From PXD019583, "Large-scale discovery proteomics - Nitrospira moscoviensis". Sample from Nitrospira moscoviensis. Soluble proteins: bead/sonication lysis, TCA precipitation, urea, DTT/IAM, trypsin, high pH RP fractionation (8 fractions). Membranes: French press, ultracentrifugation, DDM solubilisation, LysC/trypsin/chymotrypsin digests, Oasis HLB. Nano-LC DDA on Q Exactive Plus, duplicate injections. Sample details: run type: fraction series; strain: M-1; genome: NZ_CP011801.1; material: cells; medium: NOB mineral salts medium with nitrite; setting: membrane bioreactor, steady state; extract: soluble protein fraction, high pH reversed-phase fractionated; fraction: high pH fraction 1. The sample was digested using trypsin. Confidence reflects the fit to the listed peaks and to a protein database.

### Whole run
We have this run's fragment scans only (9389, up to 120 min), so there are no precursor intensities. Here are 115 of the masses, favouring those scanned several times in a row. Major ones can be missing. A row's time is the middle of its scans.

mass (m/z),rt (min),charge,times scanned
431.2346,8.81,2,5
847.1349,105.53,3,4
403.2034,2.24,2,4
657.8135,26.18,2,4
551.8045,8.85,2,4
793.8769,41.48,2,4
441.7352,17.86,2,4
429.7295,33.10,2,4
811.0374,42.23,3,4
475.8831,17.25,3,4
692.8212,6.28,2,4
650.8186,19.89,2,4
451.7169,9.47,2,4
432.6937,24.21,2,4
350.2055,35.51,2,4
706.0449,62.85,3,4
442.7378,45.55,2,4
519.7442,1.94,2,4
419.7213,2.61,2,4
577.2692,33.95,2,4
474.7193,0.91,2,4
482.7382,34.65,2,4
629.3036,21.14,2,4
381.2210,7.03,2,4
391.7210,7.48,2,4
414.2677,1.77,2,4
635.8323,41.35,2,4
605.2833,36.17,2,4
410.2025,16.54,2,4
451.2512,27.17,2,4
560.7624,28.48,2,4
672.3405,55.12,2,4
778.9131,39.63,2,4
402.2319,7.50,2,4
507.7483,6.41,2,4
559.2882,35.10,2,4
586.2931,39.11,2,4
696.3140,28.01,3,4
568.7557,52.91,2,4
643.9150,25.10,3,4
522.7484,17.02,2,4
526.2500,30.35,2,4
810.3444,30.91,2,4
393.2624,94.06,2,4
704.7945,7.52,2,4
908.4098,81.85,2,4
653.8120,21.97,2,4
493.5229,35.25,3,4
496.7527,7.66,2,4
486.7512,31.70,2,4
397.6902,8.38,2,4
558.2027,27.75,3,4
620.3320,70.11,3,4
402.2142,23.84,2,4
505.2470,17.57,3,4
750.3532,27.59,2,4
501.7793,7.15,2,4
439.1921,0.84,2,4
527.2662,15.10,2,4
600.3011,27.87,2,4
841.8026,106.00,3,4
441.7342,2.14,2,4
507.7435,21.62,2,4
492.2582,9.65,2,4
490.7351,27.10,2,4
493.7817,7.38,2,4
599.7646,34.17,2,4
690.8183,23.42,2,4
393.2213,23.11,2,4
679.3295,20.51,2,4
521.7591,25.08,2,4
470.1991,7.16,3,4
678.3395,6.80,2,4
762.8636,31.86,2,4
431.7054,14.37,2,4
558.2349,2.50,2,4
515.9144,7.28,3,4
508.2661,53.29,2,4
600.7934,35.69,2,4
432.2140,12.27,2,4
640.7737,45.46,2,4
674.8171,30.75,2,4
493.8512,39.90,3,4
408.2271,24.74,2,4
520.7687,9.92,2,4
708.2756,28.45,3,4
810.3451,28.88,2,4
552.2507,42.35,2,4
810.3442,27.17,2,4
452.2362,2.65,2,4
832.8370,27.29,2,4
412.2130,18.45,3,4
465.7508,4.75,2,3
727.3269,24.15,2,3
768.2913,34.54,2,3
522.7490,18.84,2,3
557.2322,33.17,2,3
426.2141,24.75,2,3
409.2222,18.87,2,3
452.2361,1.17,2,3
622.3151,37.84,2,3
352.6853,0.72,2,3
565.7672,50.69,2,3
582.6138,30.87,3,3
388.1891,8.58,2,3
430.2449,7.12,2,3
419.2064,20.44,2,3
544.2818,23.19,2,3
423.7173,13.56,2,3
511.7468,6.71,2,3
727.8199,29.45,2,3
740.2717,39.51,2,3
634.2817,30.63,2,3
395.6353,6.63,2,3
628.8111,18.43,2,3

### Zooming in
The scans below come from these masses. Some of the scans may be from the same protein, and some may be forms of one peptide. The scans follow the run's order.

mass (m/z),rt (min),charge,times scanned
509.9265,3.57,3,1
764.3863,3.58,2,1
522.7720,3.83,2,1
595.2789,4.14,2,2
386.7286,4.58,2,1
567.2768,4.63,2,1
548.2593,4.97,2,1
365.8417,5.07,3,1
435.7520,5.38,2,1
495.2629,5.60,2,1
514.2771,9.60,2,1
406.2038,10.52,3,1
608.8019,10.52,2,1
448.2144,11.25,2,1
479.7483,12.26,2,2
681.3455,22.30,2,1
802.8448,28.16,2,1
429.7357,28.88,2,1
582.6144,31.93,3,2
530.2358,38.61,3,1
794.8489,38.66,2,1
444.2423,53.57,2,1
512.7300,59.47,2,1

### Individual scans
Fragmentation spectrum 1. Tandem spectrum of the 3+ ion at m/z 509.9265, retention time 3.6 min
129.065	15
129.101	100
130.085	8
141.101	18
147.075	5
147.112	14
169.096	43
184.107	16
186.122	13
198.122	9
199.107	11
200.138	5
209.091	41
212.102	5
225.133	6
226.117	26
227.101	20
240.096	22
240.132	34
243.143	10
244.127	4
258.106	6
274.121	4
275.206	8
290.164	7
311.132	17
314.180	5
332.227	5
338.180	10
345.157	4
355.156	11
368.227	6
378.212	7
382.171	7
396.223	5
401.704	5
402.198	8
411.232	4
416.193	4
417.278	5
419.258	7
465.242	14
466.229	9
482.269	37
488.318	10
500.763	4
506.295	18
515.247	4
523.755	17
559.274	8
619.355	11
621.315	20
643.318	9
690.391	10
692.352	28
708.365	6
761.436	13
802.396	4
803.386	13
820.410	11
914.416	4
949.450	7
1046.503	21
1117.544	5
Best hit: NKPAAPEQADSSGKK
Reliability: 0.99
Protein: Membrane protein insertase YidC (oxaA, A0A0K2G780)
Ions assigned:
129.101 → y(1)-H2O
130.085 → y(1)-NH3
141.101 → PA-CO internal
147.112 → y(1)
169.096 → PA internal
186.122 → GK internal
199.107 → PE-CO internal
209.091 → PE-H2O internal
225.133 → b(2)-H2O
226.117 → b(2)-NH3
227.101 → PE internal
240.096 → EQ-H2O internal
240.132 → PAA internal
243.143 → b(2)
258.106 → EQ internal
275.206 → y(2)
290.164 → b(6)²⁺
332.227 → y(3)
355.156 → PEQ internal
368.227 → KPAA internal
401.704 → y(8)-H2O²⁺
402.198 → y(8)-NH3²⁺
411.232 → b(4)
419.258 → y(4)
465.242 → b(5)-NH3
466.229 → y(9)-H2O²⁺
482.269 → b(5)
506.295 → y(5)
515.247 → y(10)-NH3²⁺
523.755 → y(10)²⁺
559.274 → y(11)²⁺
621.315 → y(6)
643.318 → y(13)²⁺
692.352 → y(7)
708.365 → b(7)
802.396 → y(8)-H2O
803.386 → y(8)-NH3
820.410 → y(8)
949.450 → y(9)
1046.503 → y(10)
1117.544 → y(11)

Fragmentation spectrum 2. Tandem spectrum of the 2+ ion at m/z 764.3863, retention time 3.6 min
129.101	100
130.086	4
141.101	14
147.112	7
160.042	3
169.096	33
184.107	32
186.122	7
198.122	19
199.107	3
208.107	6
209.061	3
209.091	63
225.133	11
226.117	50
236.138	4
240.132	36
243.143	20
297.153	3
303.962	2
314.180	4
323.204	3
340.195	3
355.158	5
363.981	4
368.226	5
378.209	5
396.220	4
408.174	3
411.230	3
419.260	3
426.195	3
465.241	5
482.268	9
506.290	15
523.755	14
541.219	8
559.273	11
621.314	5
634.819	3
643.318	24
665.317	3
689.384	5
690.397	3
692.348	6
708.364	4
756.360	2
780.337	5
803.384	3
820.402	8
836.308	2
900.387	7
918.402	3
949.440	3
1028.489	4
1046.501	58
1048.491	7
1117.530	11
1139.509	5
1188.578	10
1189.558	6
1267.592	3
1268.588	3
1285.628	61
Same neutral mass as scan 1, at another charge and at about the same time. Recurring here: that scan's y(7), y(8), y(9), y(10), y(10)²⁺, y(11), y(11)²⁺ and y(13)²⁺.
Best hit: NKPAAPEQADSSGKK
Reliability: 0.99
Protein: Membrane protein insertase YidC (oxaA, A0A0K2G780)
Ions assigned:
129.101 → y(1)-H2O
130.086 → y(1)-NH3
141.101 → PA-CO internal
147.112 → y(1)
169.096 → PA internal
186.122 → GK internal
225.133 → b(2)-H2O
226.117 → b(2)-NH3
240.132 → PAA internal
243.143 → b(2)
340.195 → b(3)
355.158 → PEQ internal
368.226 → KPAA internal
411.230 → b(4)
419.260 → y(4)
426.195 → APEQ internal
465.241 → b(5)-NH3
482.268 → b(5)
506.290 → y(5)
523.755 → y(10)²⁺
541.219 → PEQAD internal
559.273 → y(11)²⁺
621.314 → y(6)
643.318 → y(13)²⁺
692.348 → y(7)
708.364 → b(7)
803.384 → y(8)-NH3
820.402 → y(8)
949.440 → y(9)
1028.489 → y(10)-H2O
1046.501 → y(10)
1117.530 → y(11)
1188.578 → y(12)
1268.588 → y(13)-NH3
1285.628 → y(13)

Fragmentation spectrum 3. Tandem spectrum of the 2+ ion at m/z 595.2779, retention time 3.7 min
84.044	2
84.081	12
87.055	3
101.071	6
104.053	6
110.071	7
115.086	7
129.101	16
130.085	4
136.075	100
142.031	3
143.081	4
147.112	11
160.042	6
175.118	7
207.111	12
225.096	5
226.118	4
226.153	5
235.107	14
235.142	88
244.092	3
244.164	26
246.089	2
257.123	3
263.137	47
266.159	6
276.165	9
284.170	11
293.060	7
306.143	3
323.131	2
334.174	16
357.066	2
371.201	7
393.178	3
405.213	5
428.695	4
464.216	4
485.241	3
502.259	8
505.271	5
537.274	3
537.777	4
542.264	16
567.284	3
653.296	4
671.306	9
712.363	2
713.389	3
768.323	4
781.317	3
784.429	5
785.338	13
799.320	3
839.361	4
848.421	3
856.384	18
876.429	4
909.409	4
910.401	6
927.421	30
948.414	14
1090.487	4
Best hit: VYAANEGNSHK
Reliability: 0.99
Protein: Fructose-1,6-bisphosphatase class 1 (fbp, A0A0K2GFZ5)
Ions assigned:
84.044 → immonium E-H2O
84.081 → immonium K-NH3
87.055 → immonium N
110.071 → immonium H
115.086 → AA-CO internal
129.101 → y(1)-H2O
130.085 → y(1)-NH3
136.075 → immonium Y
143.081 → AA internal
147.112 → y(1)
207.111 → YA-CO internal
225.096 → SH internal
235.107 → YA internal
235.142 → a(2)
244.092 → NE internal
257.123 → AAN internal
263.137 → b(2)
266.159 → y(2)-H2O
284.170 → y(2)
306.143 → YAA internal
334.174 → b(3)
371.201 → y(3)
393.178 → y(7)²⁺
405.213 → b(4)
428.695 → y(8)²⁺
464.216 → y(9)²⁺
485.241 → y(4)
542.264 → y(5)
653.296 → y(6)-H2O
671.306 → y(6)
768.323 → y(7)-NH3
839.361 → y(8)-NH3
856.384 → y(8)
909.409 → y(9)-H2O
910.401 → y(9)-NH3
927.421 → y(9)
1090.487 → y(10)

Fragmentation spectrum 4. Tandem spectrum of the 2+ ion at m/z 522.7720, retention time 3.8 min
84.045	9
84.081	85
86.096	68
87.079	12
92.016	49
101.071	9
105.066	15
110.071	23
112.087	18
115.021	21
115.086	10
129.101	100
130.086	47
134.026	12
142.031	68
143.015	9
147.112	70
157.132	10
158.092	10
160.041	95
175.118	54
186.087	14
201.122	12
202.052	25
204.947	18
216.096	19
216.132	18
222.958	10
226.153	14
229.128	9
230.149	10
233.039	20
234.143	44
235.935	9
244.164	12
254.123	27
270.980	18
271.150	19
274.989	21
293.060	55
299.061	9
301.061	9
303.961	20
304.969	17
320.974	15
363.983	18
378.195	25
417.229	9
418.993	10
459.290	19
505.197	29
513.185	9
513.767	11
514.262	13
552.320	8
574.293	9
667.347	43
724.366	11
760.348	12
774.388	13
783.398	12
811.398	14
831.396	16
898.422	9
Best hit: NRPAIDGSSK
Reliability: 0.99
Protein: Deoxyribodipyrimidine photo-lyase (phrA, A0A0K2G6U9)
Ions assigned:
84.081 → immonium K-NH3
86.096 → immonium L/I
112.087 → immonium R-NH3
129.101 → y(1)-H2O
130.086 → y(1)-NH3
147.112 → y(1)
216.132 → y(2)-H2O
234.143 → y(2)
254.123 → b(2)-NH3
271.150 → b(2)
378.195 → y(4)
513.767 → prec-H2O²⁺
514.262 → prec-NH3²⁺
552.320 → b(5)
667.347 → b(6)
724.366 → b(7)
774.388 → y(8)
811.398 → b(8)
898.422 → b(9)

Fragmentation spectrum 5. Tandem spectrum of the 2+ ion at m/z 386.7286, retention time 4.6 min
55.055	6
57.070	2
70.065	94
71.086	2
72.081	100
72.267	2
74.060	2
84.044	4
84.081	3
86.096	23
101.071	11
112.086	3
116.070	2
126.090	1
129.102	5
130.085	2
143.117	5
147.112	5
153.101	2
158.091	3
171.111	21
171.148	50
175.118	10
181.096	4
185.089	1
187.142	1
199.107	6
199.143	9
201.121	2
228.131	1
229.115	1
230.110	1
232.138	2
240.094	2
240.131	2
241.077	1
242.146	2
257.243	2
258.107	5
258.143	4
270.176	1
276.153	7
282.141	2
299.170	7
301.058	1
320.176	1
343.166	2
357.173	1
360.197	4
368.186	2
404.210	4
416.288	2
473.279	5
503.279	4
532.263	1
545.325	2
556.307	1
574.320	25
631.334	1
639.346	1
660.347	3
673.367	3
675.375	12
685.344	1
Best hit: VVAVQEK
Reliability: 0.98
Protein: Membrane protein insertase YidC (oxaA, A0A0K2G780)
Ions assigned:
72.081 → immonium V
84.044 → immonium E-H2O
84.081 → immonium K-NH3
101.071 → immonium Q
129.102 → y(1)-H2O
130.085 → y(1)-NH3
143.117 → VA-CO internal
147.112 → y(1)
171.111 → VA internal
171.148 → a(2)
199.143 → b(2)
228.131 → VQ internal
230.110 → QE-CO internal
240.094 → QE-H2O internal
258.107 → QE internal
258.143 → y(2)-H2O
270.176 → b(3)
276.153 → y(2)
299.170 → AVQ internal
357.173 → VQE internal
404.210 → y(3)
503.279 → y(4)
556.307 → y(5)-H2O
574.320 → y(5)

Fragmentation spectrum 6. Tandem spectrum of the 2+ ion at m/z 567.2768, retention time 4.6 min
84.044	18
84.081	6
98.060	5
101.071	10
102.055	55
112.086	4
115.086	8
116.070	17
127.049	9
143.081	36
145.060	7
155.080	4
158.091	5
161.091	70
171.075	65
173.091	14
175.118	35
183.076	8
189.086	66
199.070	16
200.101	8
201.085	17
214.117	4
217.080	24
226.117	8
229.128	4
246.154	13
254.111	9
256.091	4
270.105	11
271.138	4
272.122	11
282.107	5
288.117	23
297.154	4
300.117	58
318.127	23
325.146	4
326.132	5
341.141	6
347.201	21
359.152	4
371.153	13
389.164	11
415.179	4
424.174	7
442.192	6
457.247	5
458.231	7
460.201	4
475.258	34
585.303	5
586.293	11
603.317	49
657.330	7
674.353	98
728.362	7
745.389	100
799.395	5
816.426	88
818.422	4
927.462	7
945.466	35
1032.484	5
Best hit: TSEAAAQQTAR
Reliability: 0.99
Protein: 3-oxoacyl-(Acyl-carrier-protein) reductase (fabG, A0A0K2GHN6)
Ions assigned:
84.044 → immonium E-H2O
101.071 → immonium Q
102.055 → immonium E
112.086 → immonium R-NH3
115.086 → AA-CO internal
143.081 → AA internal
155.080 → TA-H2O internal
158.091 → y(1)-NH3
161.091 → a(2)
171.075 → b(2)-H2O
173.091 → TA internal
175.118 → y(1)
183.076 → EA-H2O internal
189.086 → b(2)
199.070 → SE-H2O internal
200.101 → AQ internal
201.085 → EA internal
214.117 → AAA internal
217.080 → SE internal
229.128 → y(2)-NH3
246.154 → y(2)
254.111 → EAA-H2O internal
270.105 → SEA-H2O internal
271.138 → AAQ internal
272.122 → EAA internal
288.117 → SEA internal
300.117 → b(3)-H2O
318.127 → b(3)
347.201 → y(3)
359.152 → SEAA internal
371.153 → b(4)-H2O
389.164 → b(4)
442.192 → b(5)-H2O
457.247 → y(4)-H2O
458.231 → y(4)-NH3
460.201 → b(5)
475.258 → y(4)
585.303 → y(5)-H2O
586.293 → y(5)-NH3
603.317 → y(5)
657.330 → y(6)-NH3
674.353 → y(6)
728.362 → y(7)-NH3
745.389 → y(7)
799.395 → y(8)-NH3
816.426 → y(8)
927.462 → y(9)-H2O
945.466 → y(9)

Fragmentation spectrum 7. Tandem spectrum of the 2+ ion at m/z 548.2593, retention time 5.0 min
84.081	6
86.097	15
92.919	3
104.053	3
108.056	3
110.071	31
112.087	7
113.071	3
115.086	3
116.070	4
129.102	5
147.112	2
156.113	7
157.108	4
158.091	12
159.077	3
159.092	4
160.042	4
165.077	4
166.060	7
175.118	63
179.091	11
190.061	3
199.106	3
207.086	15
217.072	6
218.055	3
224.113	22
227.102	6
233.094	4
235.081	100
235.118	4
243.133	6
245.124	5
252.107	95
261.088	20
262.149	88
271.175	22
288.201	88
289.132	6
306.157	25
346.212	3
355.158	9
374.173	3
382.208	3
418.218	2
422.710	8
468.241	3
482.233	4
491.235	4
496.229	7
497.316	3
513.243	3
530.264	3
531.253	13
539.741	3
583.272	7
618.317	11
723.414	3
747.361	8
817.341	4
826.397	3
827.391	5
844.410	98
Best hit: NHPEQLDSR
Reliability: 0.99
Protein: Uncharacterized protein (NITMOv2_4591, A0A0K2GJ39)
Ions assigned:
86.097 → immonium L/I
110.071 → immonium H
112.087 → immonium R-NH3
157.108 → y(1)-H2O
158.091 → y(1)-NH3
175.118 → y(1)
199.106 → PE-CO internal
224.113 → a(2)
227.102 → PE internal
235.081 → b(2)-NH3
235.118 → HP internal
245.124 → y(2)-NH3
252.107 → b(2)
262.149 → y(2)
355.158 → PEQ internal
422.710 → y(7)²⁺
468.241 → PEQL internal
482.233 → y(8)-H2O²⁺
491.235 → y(8)²⁺
539.741 → prec-NH3²⁺
583.272 → PEQLD internal
618.317 → y(5)
747.361 → y(6)
817.341 → b(7)-NH3
826.397 → y(7)-H2O
827.391 → y(7)-NH3
844.410 → y(7)

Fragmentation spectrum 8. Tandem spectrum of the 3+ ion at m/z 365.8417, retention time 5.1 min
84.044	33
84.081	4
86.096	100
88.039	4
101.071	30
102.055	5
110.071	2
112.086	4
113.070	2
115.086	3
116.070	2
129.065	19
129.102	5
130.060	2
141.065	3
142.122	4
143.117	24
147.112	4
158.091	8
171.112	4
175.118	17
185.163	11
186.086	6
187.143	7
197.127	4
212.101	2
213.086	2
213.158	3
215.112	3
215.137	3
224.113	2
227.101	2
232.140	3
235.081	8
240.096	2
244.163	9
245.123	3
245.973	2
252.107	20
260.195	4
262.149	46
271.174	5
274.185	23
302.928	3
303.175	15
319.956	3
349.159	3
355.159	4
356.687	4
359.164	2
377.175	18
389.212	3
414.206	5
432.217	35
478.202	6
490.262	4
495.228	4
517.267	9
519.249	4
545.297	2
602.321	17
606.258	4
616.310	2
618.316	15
Same neutral mass as scan 7, in a different charge state and at about the same time. Recurring here: scan 7's b(2), y(1), y(2) and y(5).
Best hit: NHPEQLDSR
Reliability: 0.99
Protein: Uncharacterized protein (NITMOv2_4591, A0A0K2GJ39)
Ions assigned:
84.044 → immonium E-H2O
86.096 → immonium L/I
88.039 → immonium D
101.071 → immonium Q
102.055 → immonium E
110.071 → immonium H
112.086 → immonium R-NH3
158.091 → y(1)-NH3
175.118 → y(1)
224.113 → a(2)
227.101 → PE internal
235.081 → b(2)-NH3
245.123 → y(2)-NH3
252.107 → b(2)
262.149 → y(2)
349.159 → b(3)
355.159 → PEQ internal
359.164 → y(3)-H2O
377.175 → y(3)
478.202 → b(4)
490.262 → y(4)
606.258 → b(5)
618.316 → y(5)

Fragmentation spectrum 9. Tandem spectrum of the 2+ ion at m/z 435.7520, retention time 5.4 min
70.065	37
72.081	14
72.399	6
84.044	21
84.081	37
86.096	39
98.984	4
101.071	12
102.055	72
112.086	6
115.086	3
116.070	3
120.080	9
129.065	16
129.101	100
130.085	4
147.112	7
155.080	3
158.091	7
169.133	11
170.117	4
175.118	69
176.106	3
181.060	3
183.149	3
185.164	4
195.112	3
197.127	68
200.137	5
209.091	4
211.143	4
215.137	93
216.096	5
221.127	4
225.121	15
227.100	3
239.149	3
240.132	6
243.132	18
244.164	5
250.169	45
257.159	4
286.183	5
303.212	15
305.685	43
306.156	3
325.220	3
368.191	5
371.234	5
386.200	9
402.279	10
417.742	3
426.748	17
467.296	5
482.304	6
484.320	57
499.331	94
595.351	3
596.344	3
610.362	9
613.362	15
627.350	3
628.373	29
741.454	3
Best hit: EIEPVKR
Reliability: 0.99
Protein: Putative Peptidase M48, Ste24p (NITMOv2_0851, A0A0K2G8I6)
Ions assigned:
70.065 → immonium P
72.081 → immonium V
84.044 → immonium E-H2O
84.081 → immonium K-NH3
86.096 → immonium L/I
102.055 → a(1)
112.086 → immonium R-NH3
158.091 → y(1)-NH3
169.133 → PV-CO internal
175.118 → y(1)
197.127 → PV internal
209.091 → EP-H2O internal
215.137 → a(2)
225.121 → b(2)-H2O
227.100 → EP internal
243.132 → b(2)
250.169 → y(4)²⁺
286.183 → y(2)-NH3
303.212 → y(2)
305.685 → y(5)-H2O²⁺
325.220 → PVK internal
371.234 → y(6)²⁺
402.279 → y(3)
426.748 → prec-H2O²⁺
482.304 → y(4)-NH3
499.331 → y(4)
610.362 → y(5)-H2O
628.373 → y(5)
741.454 → y(6)
Further peaks fit a co-eluting peptide: GAKEPLVR, charge 2, m/z 435.26; its peaks: b(2) 129.065, b(3) 257.159, b(4) 386.200, y(4) 484.320, y(5) 613.362

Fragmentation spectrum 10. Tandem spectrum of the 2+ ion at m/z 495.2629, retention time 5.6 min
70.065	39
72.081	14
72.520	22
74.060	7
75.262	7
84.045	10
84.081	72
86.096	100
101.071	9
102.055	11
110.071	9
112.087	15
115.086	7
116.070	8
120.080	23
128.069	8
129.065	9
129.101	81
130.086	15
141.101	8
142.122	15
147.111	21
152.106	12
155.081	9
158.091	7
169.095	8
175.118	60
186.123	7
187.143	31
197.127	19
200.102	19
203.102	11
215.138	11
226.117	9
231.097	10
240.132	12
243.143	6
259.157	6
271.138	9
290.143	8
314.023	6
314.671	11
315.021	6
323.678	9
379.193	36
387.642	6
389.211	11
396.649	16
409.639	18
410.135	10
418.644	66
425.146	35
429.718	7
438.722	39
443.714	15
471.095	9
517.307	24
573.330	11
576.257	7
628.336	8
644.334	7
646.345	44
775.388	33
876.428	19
Best hit: LTEEKVDR
Reliability: 0.99
Protein: NADH-quinone oxidoreductase, subunit E (nuoE, A0A0K2G7N5)
Ions assigned:
72.081 → immonium V
74.060 → immonium T
84.045 → immonium E-H2O
84.081 → immonium K-NH3
86.096 → immonium L/I
102.055 → immonium E
112.087 → immonium R-NH3
158.091 → y(1)-NH3
175.118 → y(1)
187.143 → a(2)
197.127 → b(2)-H2O
203.102 → TE-CO internal
215.138 → b(2)
231.097 → TE internal
259.157 → y(4)²⁺
290.143 → y(2)
314.671 → y(5)-H2O²⁺
323.678 → y(5)²⁺
379.193 → y(6)-H2O²⁺
389.211 → y(3)
429.718 → y(7)-H2O²⁺
438.722 → y(7)²⁺
517.307 → y(4)
628.336 → y(5)-H2O
646.345 → y(5)
775.388 → y(6)
876.428 → y(7)

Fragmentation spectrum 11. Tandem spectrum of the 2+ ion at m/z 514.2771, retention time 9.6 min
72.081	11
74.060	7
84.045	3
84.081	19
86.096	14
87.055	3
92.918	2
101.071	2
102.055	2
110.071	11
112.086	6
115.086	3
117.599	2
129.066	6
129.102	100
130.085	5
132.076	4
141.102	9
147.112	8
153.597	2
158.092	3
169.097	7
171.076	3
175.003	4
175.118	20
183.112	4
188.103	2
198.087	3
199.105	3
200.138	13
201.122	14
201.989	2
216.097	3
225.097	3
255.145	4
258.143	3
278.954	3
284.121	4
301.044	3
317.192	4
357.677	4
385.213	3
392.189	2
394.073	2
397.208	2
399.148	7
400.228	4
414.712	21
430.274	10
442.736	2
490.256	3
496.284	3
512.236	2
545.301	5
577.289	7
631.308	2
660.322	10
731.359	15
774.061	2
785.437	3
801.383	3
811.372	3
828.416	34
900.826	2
Best hit: AKPADDIAAR
Reliability: 0.99
Protein: Putative O-methyltransferase, family 2 (NITMOv2_3654, A0A0K2GGH7)
Ions assigned:
84.081 → immonium K-NH3
86.096 → immonium L/I
112.086 → immonium R-NH3
158.092 → y(1)-NH3
175.118 → y(1)
183.112 → b(2)-NH3
200.138 → b(2)
284.121 → PAD internal
317.192 → y(3)
399.148 → PADD internal
414.712 → y(8)²⁺
430.274 → y(4)
512.236 → PADDI internal
545.301 → y(5)
660.322 → y(6)
731.359 → y(7)
828.416 → y(8)

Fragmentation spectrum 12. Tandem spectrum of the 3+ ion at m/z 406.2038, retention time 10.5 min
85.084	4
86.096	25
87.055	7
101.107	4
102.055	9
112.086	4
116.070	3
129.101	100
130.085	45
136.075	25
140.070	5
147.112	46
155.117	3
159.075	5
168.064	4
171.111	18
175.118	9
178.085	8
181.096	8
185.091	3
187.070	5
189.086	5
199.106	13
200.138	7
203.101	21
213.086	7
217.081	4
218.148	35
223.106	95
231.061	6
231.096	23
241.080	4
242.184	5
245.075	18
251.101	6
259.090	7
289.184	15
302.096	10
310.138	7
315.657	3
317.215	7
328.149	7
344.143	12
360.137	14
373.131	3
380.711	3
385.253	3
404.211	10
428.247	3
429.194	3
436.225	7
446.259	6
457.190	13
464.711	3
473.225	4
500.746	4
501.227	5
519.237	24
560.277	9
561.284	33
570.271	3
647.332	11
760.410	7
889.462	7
Best hit: PTEELKDDAAK
Reliability: 0.99
Protein: Acetylornithine aminotransferase (argD, A0A0K2G7C3)
Ions assigned:
86.096 → immonium L/I
101.107 → immonium K
102.055 → immonium E
129.101 → y(1)-H2O
130.085 → y(1)-NH3
147.112 → y(1)
171.111 → a(2)
181.096 → b(2)-H2O
199.106 → b(2)
200.138 → y(2)-H2O
218.148 → y(2)
289.184 → y(3)
302.096 → DDA internal
310.138 → b(3)-H2O
315.657 → y(6)-NH3²⁺
328.149 → b(3)
360.137 → TEE internal
373.131 → DDAA internal
380.711 → y(7)²⁺
404.211 → y(4)
429.194 → a(4)
436.225 → y(8)-H2O²⁺
457.190 → b(4)
464.711 → b(8)²⁺
500.746 → y(9)-H2O²⁺
501.227 → y(5)-H2O
519.237 → y(5)
560.277 → y(10)²⁺
570.271 → b(5)
647.332 → y(6)
760.410 → y(7)
889.462 → y(8)

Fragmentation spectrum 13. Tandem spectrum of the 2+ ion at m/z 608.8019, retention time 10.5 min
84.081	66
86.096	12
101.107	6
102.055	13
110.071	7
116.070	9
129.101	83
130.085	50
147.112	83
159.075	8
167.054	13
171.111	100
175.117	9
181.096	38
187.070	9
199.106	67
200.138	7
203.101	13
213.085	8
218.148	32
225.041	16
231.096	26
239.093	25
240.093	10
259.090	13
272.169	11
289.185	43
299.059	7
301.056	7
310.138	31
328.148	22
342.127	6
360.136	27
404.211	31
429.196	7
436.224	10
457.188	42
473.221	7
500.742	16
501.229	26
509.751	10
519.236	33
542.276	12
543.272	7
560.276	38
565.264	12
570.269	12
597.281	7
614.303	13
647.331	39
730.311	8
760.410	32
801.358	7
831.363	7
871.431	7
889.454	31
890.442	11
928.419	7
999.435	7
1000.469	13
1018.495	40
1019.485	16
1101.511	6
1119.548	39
The same neutral mass as scan 12, at another charge and at about the same time. Recurring here: scan 12's y(2), y(3), y(4), y(5), y(6), y(7), y(8) and y(10)²⁺.
Best hit: PTEELKDDAAK
Reliability: 0.99
Protein: Acetylornithine aminotransferase (argD, A0A0K2G7C3)
Ions assigned:
84.081 → immonium K-NH3
86.096 → immonium L/I
101.107 → immonium K
102.055 → immonium E
129.101 → y(1)-H2O
130.085 → y(1)-NH3
147.112 → y(1)
159.075 → DA-CO internal
171.111 → a(2)
181.096 → b(2)-H2O
187.070 → DA internal
199.106 → b(2)
200.138 → y(2)-H2O
203.101 → TE-CO internal
213.085 → TE-H2O internal
218.148 → y(2)
231.096 → TE internal
259.090 → EE internal
289.185 → y(3)
310.138 → b(3)-H2O
328.148 → b(3)
342.127 → TEE-H2O internal
360.136 → TEE internal
404.211 → y(4)
429.196 → a(4)
436.224 → y(8)-H2O²⁺
457.188 → b(4)
473.221 → TEEL internal
500.742 → y(9)-H2O²⁺
501.229 → y(5)-H2O
509.751 → y(9)²⁺
519.236 → y(5)
542.276 → a(5)
560.276 → y(10)²⁺
570.269 → b(5)
647.331 → y(6)
760.410 → y(7)
889.454 → y(8)
928.419 → b(8)
1018.495 → y(9)
1119.548 → y(10)

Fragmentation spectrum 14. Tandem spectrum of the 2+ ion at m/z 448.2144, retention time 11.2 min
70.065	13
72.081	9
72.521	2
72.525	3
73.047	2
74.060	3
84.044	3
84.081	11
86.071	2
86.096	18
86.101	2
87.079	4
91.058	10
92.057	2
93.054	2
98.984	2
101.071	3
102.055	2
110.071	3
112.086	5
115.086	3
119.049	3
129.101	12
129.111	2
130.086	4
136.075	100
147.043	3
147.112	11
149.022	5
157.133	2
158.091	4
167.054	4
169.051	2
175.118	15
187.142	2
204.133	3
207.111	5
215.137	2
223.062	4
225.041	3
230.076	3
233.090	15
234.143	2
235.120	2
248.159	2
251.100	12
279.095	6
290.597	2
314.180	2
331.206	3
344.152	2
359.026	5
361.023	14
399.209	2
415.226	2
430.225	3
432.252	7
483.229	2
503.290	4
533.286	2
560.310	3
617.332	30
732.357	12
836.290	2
Best hit: YDGGATGVR
Reliability: 0.99
Protein: Membrane protein insertase YidC (oxaA, A0A0K2G780)
Ions assigned:
72.081 → immonium V
74.060 → immonium T
112.086 → immonium R-NH3
129.111 → immonium R
136.075 → immonium Y
158.091 → y(1)-NH3
175.118 → y(1)
230.076 → DGG internal
251.100 → a(2)
279.095 → b(2)
314.180 → y(3)-NH3
331.206 → y(3)
415.226 → y(4)-NH3
432.252 → y(4)
503.290 → y(5)
560.310 → y(6)
617.332 → y(7)
732.357 → y(8)

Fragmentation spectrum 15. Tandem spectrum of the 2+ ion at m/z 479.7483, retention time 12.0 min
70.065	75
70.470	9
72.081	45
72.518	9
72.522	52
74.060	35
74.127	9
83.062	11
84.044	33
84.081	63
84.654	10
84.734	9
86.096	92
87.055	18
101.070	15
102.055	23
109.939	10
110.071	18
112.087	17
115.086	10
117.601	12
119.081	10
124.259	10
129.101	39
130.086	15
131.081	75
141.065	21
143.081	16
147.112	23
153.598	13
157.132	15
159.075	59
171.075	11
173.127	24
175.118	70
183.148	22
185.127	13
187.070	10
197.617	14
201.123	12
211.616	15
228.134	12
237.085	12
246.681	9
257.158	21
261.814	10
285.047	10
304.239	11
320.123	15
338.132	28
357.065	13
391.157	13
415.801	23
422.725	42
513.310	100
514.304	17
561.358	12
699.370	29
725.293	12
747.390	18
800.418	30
Best hit: SATGEPLQR
Reliability: 0.90
Protein: Deoxyribodipyrimidine photo-lyase (phrA, A0A0K2G6U9)
Ions assigned:
70.065 → immonium P
74.060 → immonium T
84.044 → immonium E-H2O
86.096 → immonium L/I
101.070 → immonium Q
102.055 → immonium E
112.087 → immonium R-NH3
131.081 → a(2)
141.065 → b(2)-H2O
159.075 → b(2)
175.118 → y(1)
257.158 → y(4)²⁺
513.310 → y(4)
699.370 → y(6)
800.418 → y(7)

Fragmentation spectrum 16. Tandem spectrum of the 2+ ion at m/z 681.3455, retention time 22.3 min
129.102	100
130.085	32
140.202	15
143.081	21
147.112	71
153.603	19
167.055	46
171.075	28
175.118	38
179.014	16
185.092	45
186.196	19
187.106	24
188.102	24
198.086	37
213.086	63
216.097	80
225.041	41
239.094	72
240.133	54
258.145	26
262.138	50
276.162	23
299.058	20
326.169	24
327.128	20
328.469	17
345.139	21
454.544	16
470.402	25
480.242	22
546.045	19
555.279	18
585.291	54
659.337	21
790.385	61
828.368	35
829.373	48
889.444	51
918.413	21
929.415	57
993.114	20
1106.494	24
Best hit: NTEKVSVDNLDK
Reliability: 0.95
Protein: S-adenosylmethionine synthase (metK, A0A0K2G880)
Ions assigned:
129.102 → y(1)-H2O
130.085 → y(1)-NH3
147.112 → y(1)
188.102 → a(2)
198.086 → b(2)-H2O
216.097 → b(2)
262.138 → y(2)
327.128 → b(3)-H2O
345.139 → b(3)
555.279 → b(5)-NH3
659.337 → b(6)
790.385 → y(7)

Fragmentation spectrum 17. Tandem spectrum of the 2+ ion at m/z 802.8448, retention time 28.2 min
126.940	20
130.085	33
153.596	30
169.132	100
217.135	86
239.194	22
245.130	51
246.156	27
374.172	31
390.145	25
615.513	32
Best hit: LMEVM(ox)DEHDDVQK
Reliability: 0.60
Next best: another sequence or form (0.40)
Protein: Probable transcriptional regulatory protein NITMOv2_0348 (NITMOv2_0348, A0A0K2G732), if the peptide is right
Ions assigned:
130.085 → y(1)-NH3
217.135 → a(2)
245.130 → b(2)
374.172 → b(3)

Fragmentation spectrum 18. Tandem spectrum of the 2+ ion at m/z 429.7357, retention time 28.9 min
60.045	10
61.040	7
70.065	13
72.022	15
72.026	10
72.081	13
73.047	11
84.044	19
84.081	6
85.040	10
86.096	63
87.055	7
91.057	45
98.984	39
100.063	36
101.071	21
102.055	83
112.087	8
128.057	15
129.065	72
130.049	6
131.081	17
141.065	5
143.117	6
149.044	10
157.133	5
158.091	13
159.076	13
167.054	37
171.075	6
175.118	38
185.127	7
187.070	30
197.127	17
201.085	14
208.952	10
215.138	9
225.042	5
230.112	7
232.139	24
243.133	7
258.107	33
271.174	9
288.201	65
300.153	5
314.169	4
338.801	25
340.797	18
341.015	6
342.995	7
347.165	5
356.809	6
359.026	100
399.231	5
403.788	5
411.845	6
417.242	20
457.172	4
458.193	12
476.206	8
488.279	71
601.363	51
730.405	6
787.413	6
Best hit: AGELAELR
Reliability: 0.99
Protein: Toxin-antitoxin system, toxin component, PIN family (NITMOv2_1542, A0A0K2GBK9)
Ions assigned:
84.044 → immonium E-H2O
86.096 → immonium L/I
101.071 → a(2)
102.055 → immonium E
112.087 → immonium R-NH3
129.065 → b(2)
158.091 → y(1)-NH3
175.118 → y(1)
230.112 → a(3)
258.107 → b(3)
271.174 → y(2)-NH3
288.201 → y(2)
300.153 → GEL internal
314.169 → ELA internal
399.231 → y(3)-H2O
417.242 → y(3)
488.279 → y(4)
601.363 → y(5)
730.405 → y(6)

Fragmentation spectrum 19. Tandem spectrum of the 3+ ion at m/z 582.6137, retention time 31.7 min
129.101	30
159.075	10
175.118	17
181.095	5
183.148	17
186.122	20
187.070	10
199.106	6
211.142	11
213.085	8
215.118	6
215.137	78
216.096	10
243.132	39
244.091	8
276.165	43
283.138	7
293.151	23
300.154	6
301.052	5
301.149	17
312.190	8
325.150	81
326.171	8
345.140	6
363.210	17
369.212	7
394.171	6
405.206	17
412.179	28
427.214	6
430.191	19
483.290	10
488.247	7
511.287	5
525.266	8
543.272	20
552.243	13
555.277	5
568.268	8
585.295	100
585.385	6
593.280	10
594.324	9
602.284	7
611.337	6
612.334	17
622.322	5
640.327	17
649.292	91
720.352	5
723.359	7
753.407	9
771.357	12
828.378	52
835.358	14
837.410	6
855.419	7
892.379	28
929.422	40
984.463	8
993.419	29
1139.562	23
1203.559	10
Best hit: IEGKDPLTGGEPM(ox)ETR
Reliability: 0.99
Protein: Putative Nitrite oxidoreductase, beta subunit (NITMOv2_4533, A0A0K2GJX9)
Ions assigned:
159.075 → TG internal
175.118 → y(1)
183.148 → PL-CO internal
186.122 → GK internal
187.070 → EG internal
211.142 → PL internal
213.085 → DP internal
215.137 → a(2)
216.096 → TGG internal
243.132 → b(2)
244.091 → GGE internal
276.165 → y(2)
293.151 → y(5)-CH4SO²⁺
300.154 → b(3)
301.149 → GKD internal
312.190 → PLT internal
325.150 → y(5)²⁺
326.171 → DPL internal
345.140 → TGGE internal
369.212 → PLTG internal
405.206 → y(3)
427.214 → DPLT internal
430.191 → EGKD internal
525.266 → b(5)-H2O
543.272 → b(5)
552.243 → y(4)
555.277 → PLTGGE internal
585.295 → y(5)-CH4SO
593.280 → y(11)-H2O²⁺
602.284 → y(11)²⁺
612.334 → a(6)
622.322 → b(6)-H2O
640.327 → b(6)
649.292 → y(5)
753.407 → b(7)
771.357 → y(7)-CH4SO
828.378 → y(8)-CH4SO
835.358 → y(7)
892.379 → y(8)
929.422 → y(9)-CH4SO
993.419 → y(9)
1139.562 → y(11)-CH4SO
1203.559 → y(11)

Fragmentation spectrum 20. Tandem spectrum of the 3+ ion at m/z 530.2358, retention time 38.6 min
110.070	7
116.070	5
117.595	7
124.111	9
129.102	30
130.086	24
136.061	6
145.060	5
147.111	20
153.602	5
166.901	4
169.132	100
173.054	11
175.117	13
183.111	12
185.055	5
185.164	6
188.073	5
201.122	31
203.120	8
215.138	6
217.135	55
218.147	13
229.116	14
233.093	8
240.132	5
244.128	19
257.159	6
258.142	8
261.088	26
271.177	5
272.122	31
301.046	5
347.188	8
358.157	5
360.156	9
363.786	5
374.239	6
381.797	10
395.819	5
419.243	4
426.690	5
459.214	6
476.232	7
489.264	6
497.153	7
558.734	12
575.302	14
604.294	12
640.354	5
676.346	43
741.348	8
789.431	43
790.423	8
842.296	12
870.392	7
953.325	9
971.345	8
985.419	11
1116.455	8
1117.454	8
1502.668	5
Best hit: LMEVMDEHDDVQK
Reliability: 0.99
Protein: Probable transcriptional regulatory protein NITMOv2_0348 (NITMOv2_0348, A0A0K2G732)
Ions assigned:
110.070 → immonium H
129.102 → y(1)-H2O
130.086 → y(1)-NH3
147.111 → y(1)
217.135 → a(2)
257.159 → y(2)-H2O
258.142 → y(2)-NH3
360.156 → MEV internal
374.239 → y(3)
426.690 → y(7)-H2O²⁺
489.264 → y(4)
558.734 → y(9)²⁺
741.348 → y(6)
870.392 → y(7)
985.419 → b(8)
1116.455 → y(9)
1117.454 → y(9) 13C

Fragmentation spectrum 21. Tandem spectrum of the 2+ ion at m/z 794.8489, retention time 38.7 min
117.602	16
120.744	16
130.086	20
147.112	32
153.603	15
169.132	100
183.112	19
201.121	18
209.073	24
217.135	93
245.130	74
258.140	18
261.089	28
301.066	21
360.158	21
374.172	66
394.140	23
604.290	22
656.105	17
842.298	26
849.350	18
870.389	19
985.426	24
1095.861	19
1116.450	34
The same neutral mass as scan 20, in a different charge state and at about the same time. Shared peaks include scan 20's y(1), y(7) and y(9).
Best hit: LMEVMDEHDDVQK
Reliability: 0.99
Protein: Probable transcriptional regulatory protein NITMOv2_0348 (NITMOv2_0348, A0A0K2G732)
Ions assigned:
130.086 → y(1)-NH3
147.112 → y(1)
217.135 → a(2)
245.130 → b(2)
258.140 → y(2)-NH3
261.089 → ME internal
360.158 → MEV internal
374.172 → b(3)
870.389 → y(7)
1116.450 → y(9)

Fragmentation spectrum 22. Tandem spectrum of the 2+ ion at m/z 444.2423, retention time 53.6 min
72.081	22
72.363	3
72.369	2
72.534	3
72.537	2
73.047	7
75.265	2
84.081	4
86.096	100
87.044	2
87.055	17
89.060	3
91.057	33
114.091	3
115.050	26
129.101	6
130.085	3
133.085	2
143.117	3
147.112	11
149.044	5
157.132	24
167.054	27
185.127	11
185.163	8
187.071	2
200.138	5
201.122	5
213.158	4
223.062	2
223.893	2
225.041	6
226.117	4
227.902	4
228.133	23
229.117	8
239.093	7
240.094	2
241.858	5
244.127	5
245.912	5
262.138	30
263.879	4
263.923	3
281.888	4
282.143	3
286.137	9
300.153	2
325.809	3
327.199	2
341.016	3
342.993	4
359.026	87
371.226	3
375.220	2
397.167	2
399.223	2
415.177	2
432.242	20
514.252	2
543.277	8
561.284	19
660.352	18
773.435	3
Best hit: (carb)-ALVEGIDK
Reliability: 0.90
Protein: Putative Nitrite oxidoreductase, beta subunit (NITMOv2_4533, A0A0K2GJX9)
Ions assigned:
72.081 → immonium V
84.081 → immonium K-NH3
86.096 → immonium L/I
87.055 → a(1)
115.050 → b(1)
129.101 → y(1)-H2O
130.085 → y(1)-NH3
147.112 → y(1)
185.163 → LV-CO internal
187.071 → EG internal
200.138 → a(2)
201.122 → VE-CO internal
213.158 → LV internal
228.133 → b(2)
229.117 → VE internal
244.127 → y(2)-H2O
262.138 → y(2)
282.143 → EGI-H2O internal
286.137 → VEG internal
300.153 → EGI internal
327.199 → b(3)
375.220 → y(3)
399.223 → LVEG internal
415.177 → EGID internal
432.242 → y(4)
543.277 → y(5)-H2O
561.284 → y(5)
660.352 → y(6)
773.435 → y(7)

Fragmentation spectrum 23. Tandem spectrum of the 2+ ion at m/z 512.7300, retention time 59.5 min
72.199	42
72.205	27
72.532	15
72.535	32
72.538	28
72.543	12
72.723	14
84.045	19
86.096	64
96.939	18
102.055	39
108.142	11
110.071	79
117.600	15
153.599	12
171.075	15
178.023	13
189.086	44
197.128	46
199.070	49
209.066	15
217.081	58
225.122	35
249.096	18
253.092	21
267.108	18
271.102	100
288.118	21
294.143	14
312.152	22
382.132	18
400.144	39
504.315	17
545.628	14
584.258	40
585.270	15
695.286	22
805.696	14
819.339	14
Best hit: (pyro)-QLSEALEHD
Reliability: 0.99
Protein: D-beta-D-heptose 7-phosphate kinase, domain I of bifunctional protein HldE (rfaEa, A0A0K2GFG7)
Ions assigned:
84.045 → a(1)
86.096 → immonium L/I
102.055 → immonium E
110.071 → immonium H
189.086 → SE-CO internal
197.128 → a(2)
199.070 → SE-H2O internal
217.081 → SE internal
225.122 → b(2)
249.096 → EH-H2O internal
253.092 → y(2)-H2O
267.108 → EH internal
271.102 → y(2)
288.118 → SEA internal
294.143 → b(3)-H2O
312.152 → b(3)
382.132 → y(3)-H2O
400.144 → y(3)
584.258 → y(5)
695.286 → y(6)-H2O

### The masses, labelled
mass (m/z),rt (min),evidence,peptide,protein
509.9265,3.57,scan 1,NKPAAPEQADSSGKK,oxaA
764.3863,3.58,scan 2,NKPAAPEQADSSGKK,oxaA
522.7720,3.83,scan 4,NRPAIDGSSK,phrA
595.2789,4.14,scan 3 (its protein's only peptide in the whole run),VYAANEGNSHK,fbp (rests on one peptide)
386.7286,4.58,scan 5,VVAVQEK,oxaA
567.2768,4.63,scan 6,TSEAAAQQTAR,fabG
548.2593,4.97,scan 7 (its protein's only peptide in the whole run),NHPEQLDSR,Uncharacterized protein (A0A0K2GJ39) (rests on one peptide)
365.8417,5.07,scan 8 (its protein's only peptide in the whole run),NHPEQLDSR,Uncharacterized protein (A0A0K2GJ39) (rests on one peptide)
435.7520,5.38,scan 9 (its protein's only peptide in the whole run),EIEPVKR,"Putative Peptidase M48, Ste24p (A0A0K2G8I6) (rests on one peptide)"
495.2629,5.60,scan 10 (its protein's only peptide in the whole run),LTEEKVDR,nuoE (rests on one peptide)
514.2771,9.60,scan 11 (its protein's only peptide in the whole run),AKPADDIAAR,"Putative O-methyltransferase, family 2 (A0A0K2GGH7) (rests on one peptide)"
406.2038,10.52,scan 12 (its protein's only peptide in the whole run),PTEELKDDAAK,argD (rests on one peptide)
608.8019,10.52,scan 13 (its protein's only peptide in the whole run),PTEELKDDAAK,argD (rests on one peptide)
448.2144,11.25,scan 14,YDGGATGVR,oxaA
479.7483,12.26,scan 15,SATGEPLQR,phrA
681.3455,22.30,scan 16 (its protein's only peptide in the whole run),NTEKVSVDNLDK,metK (rests on one peptide)
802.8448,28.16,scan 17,LMEVM(ox)DEHDDVQK (uncertain),"Probable transcriptional regulatory protein NITMOv2_0348 (A0A0K2G732), if the peptide is right"
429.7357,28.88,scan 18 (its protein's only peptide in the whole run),AGELAELR,"Toxin-antitoxin system, toxin component, PIN family (A0A0K2GBK9) (rests on one peptide)"
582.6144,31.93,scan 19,IEGKDPLTGGEPM(ox)ETR,"Putative Nitrite oxidoreductase, beta subunit (A0A0K2GJX9)"
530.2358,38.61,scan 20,LMEVMDEHDDVQK,Probable transcriptional regulatory protein NITMOv2_0348 (A0A0K2G732)
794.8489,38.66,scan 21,LMEVMDEHDDVQK,Probable transcriptional regulatory protein NITMOv2_0348 (A0A0K2G732)
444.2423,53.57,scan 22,(carb)-ALVEGIDK,"Putative Nitrite oxidoreductase, beta subunit (A0A0K2GJX9)"
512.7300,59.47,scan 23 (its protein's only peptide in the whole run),(pyro)-QLSEALEHD,rfaEa (rests on one peptide)

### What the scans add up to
- Scans 1, 2, 5 and 14: 3 peptides of Membrane protein insertase YidC (oxaA, A0A0K2G780). These scans cover residues 179-187, 402-408 and 549-563 of its 563 residues.
- Scans 4 and 15: 2 peptides of Deoxyribodipyrimidine photo-lyase (phrA, A0A0K2G6U9). These scans cover residues 138-146 and 228-237 of its 480 residues.
- Scans 19 and 22: 2 peptides of Putative Nitrite oxidoreductase, beta subunit (NITMOv2_4533, A0A0K2GJX9). These scans cover residues 149-156 and 253-268 of its 429 residues.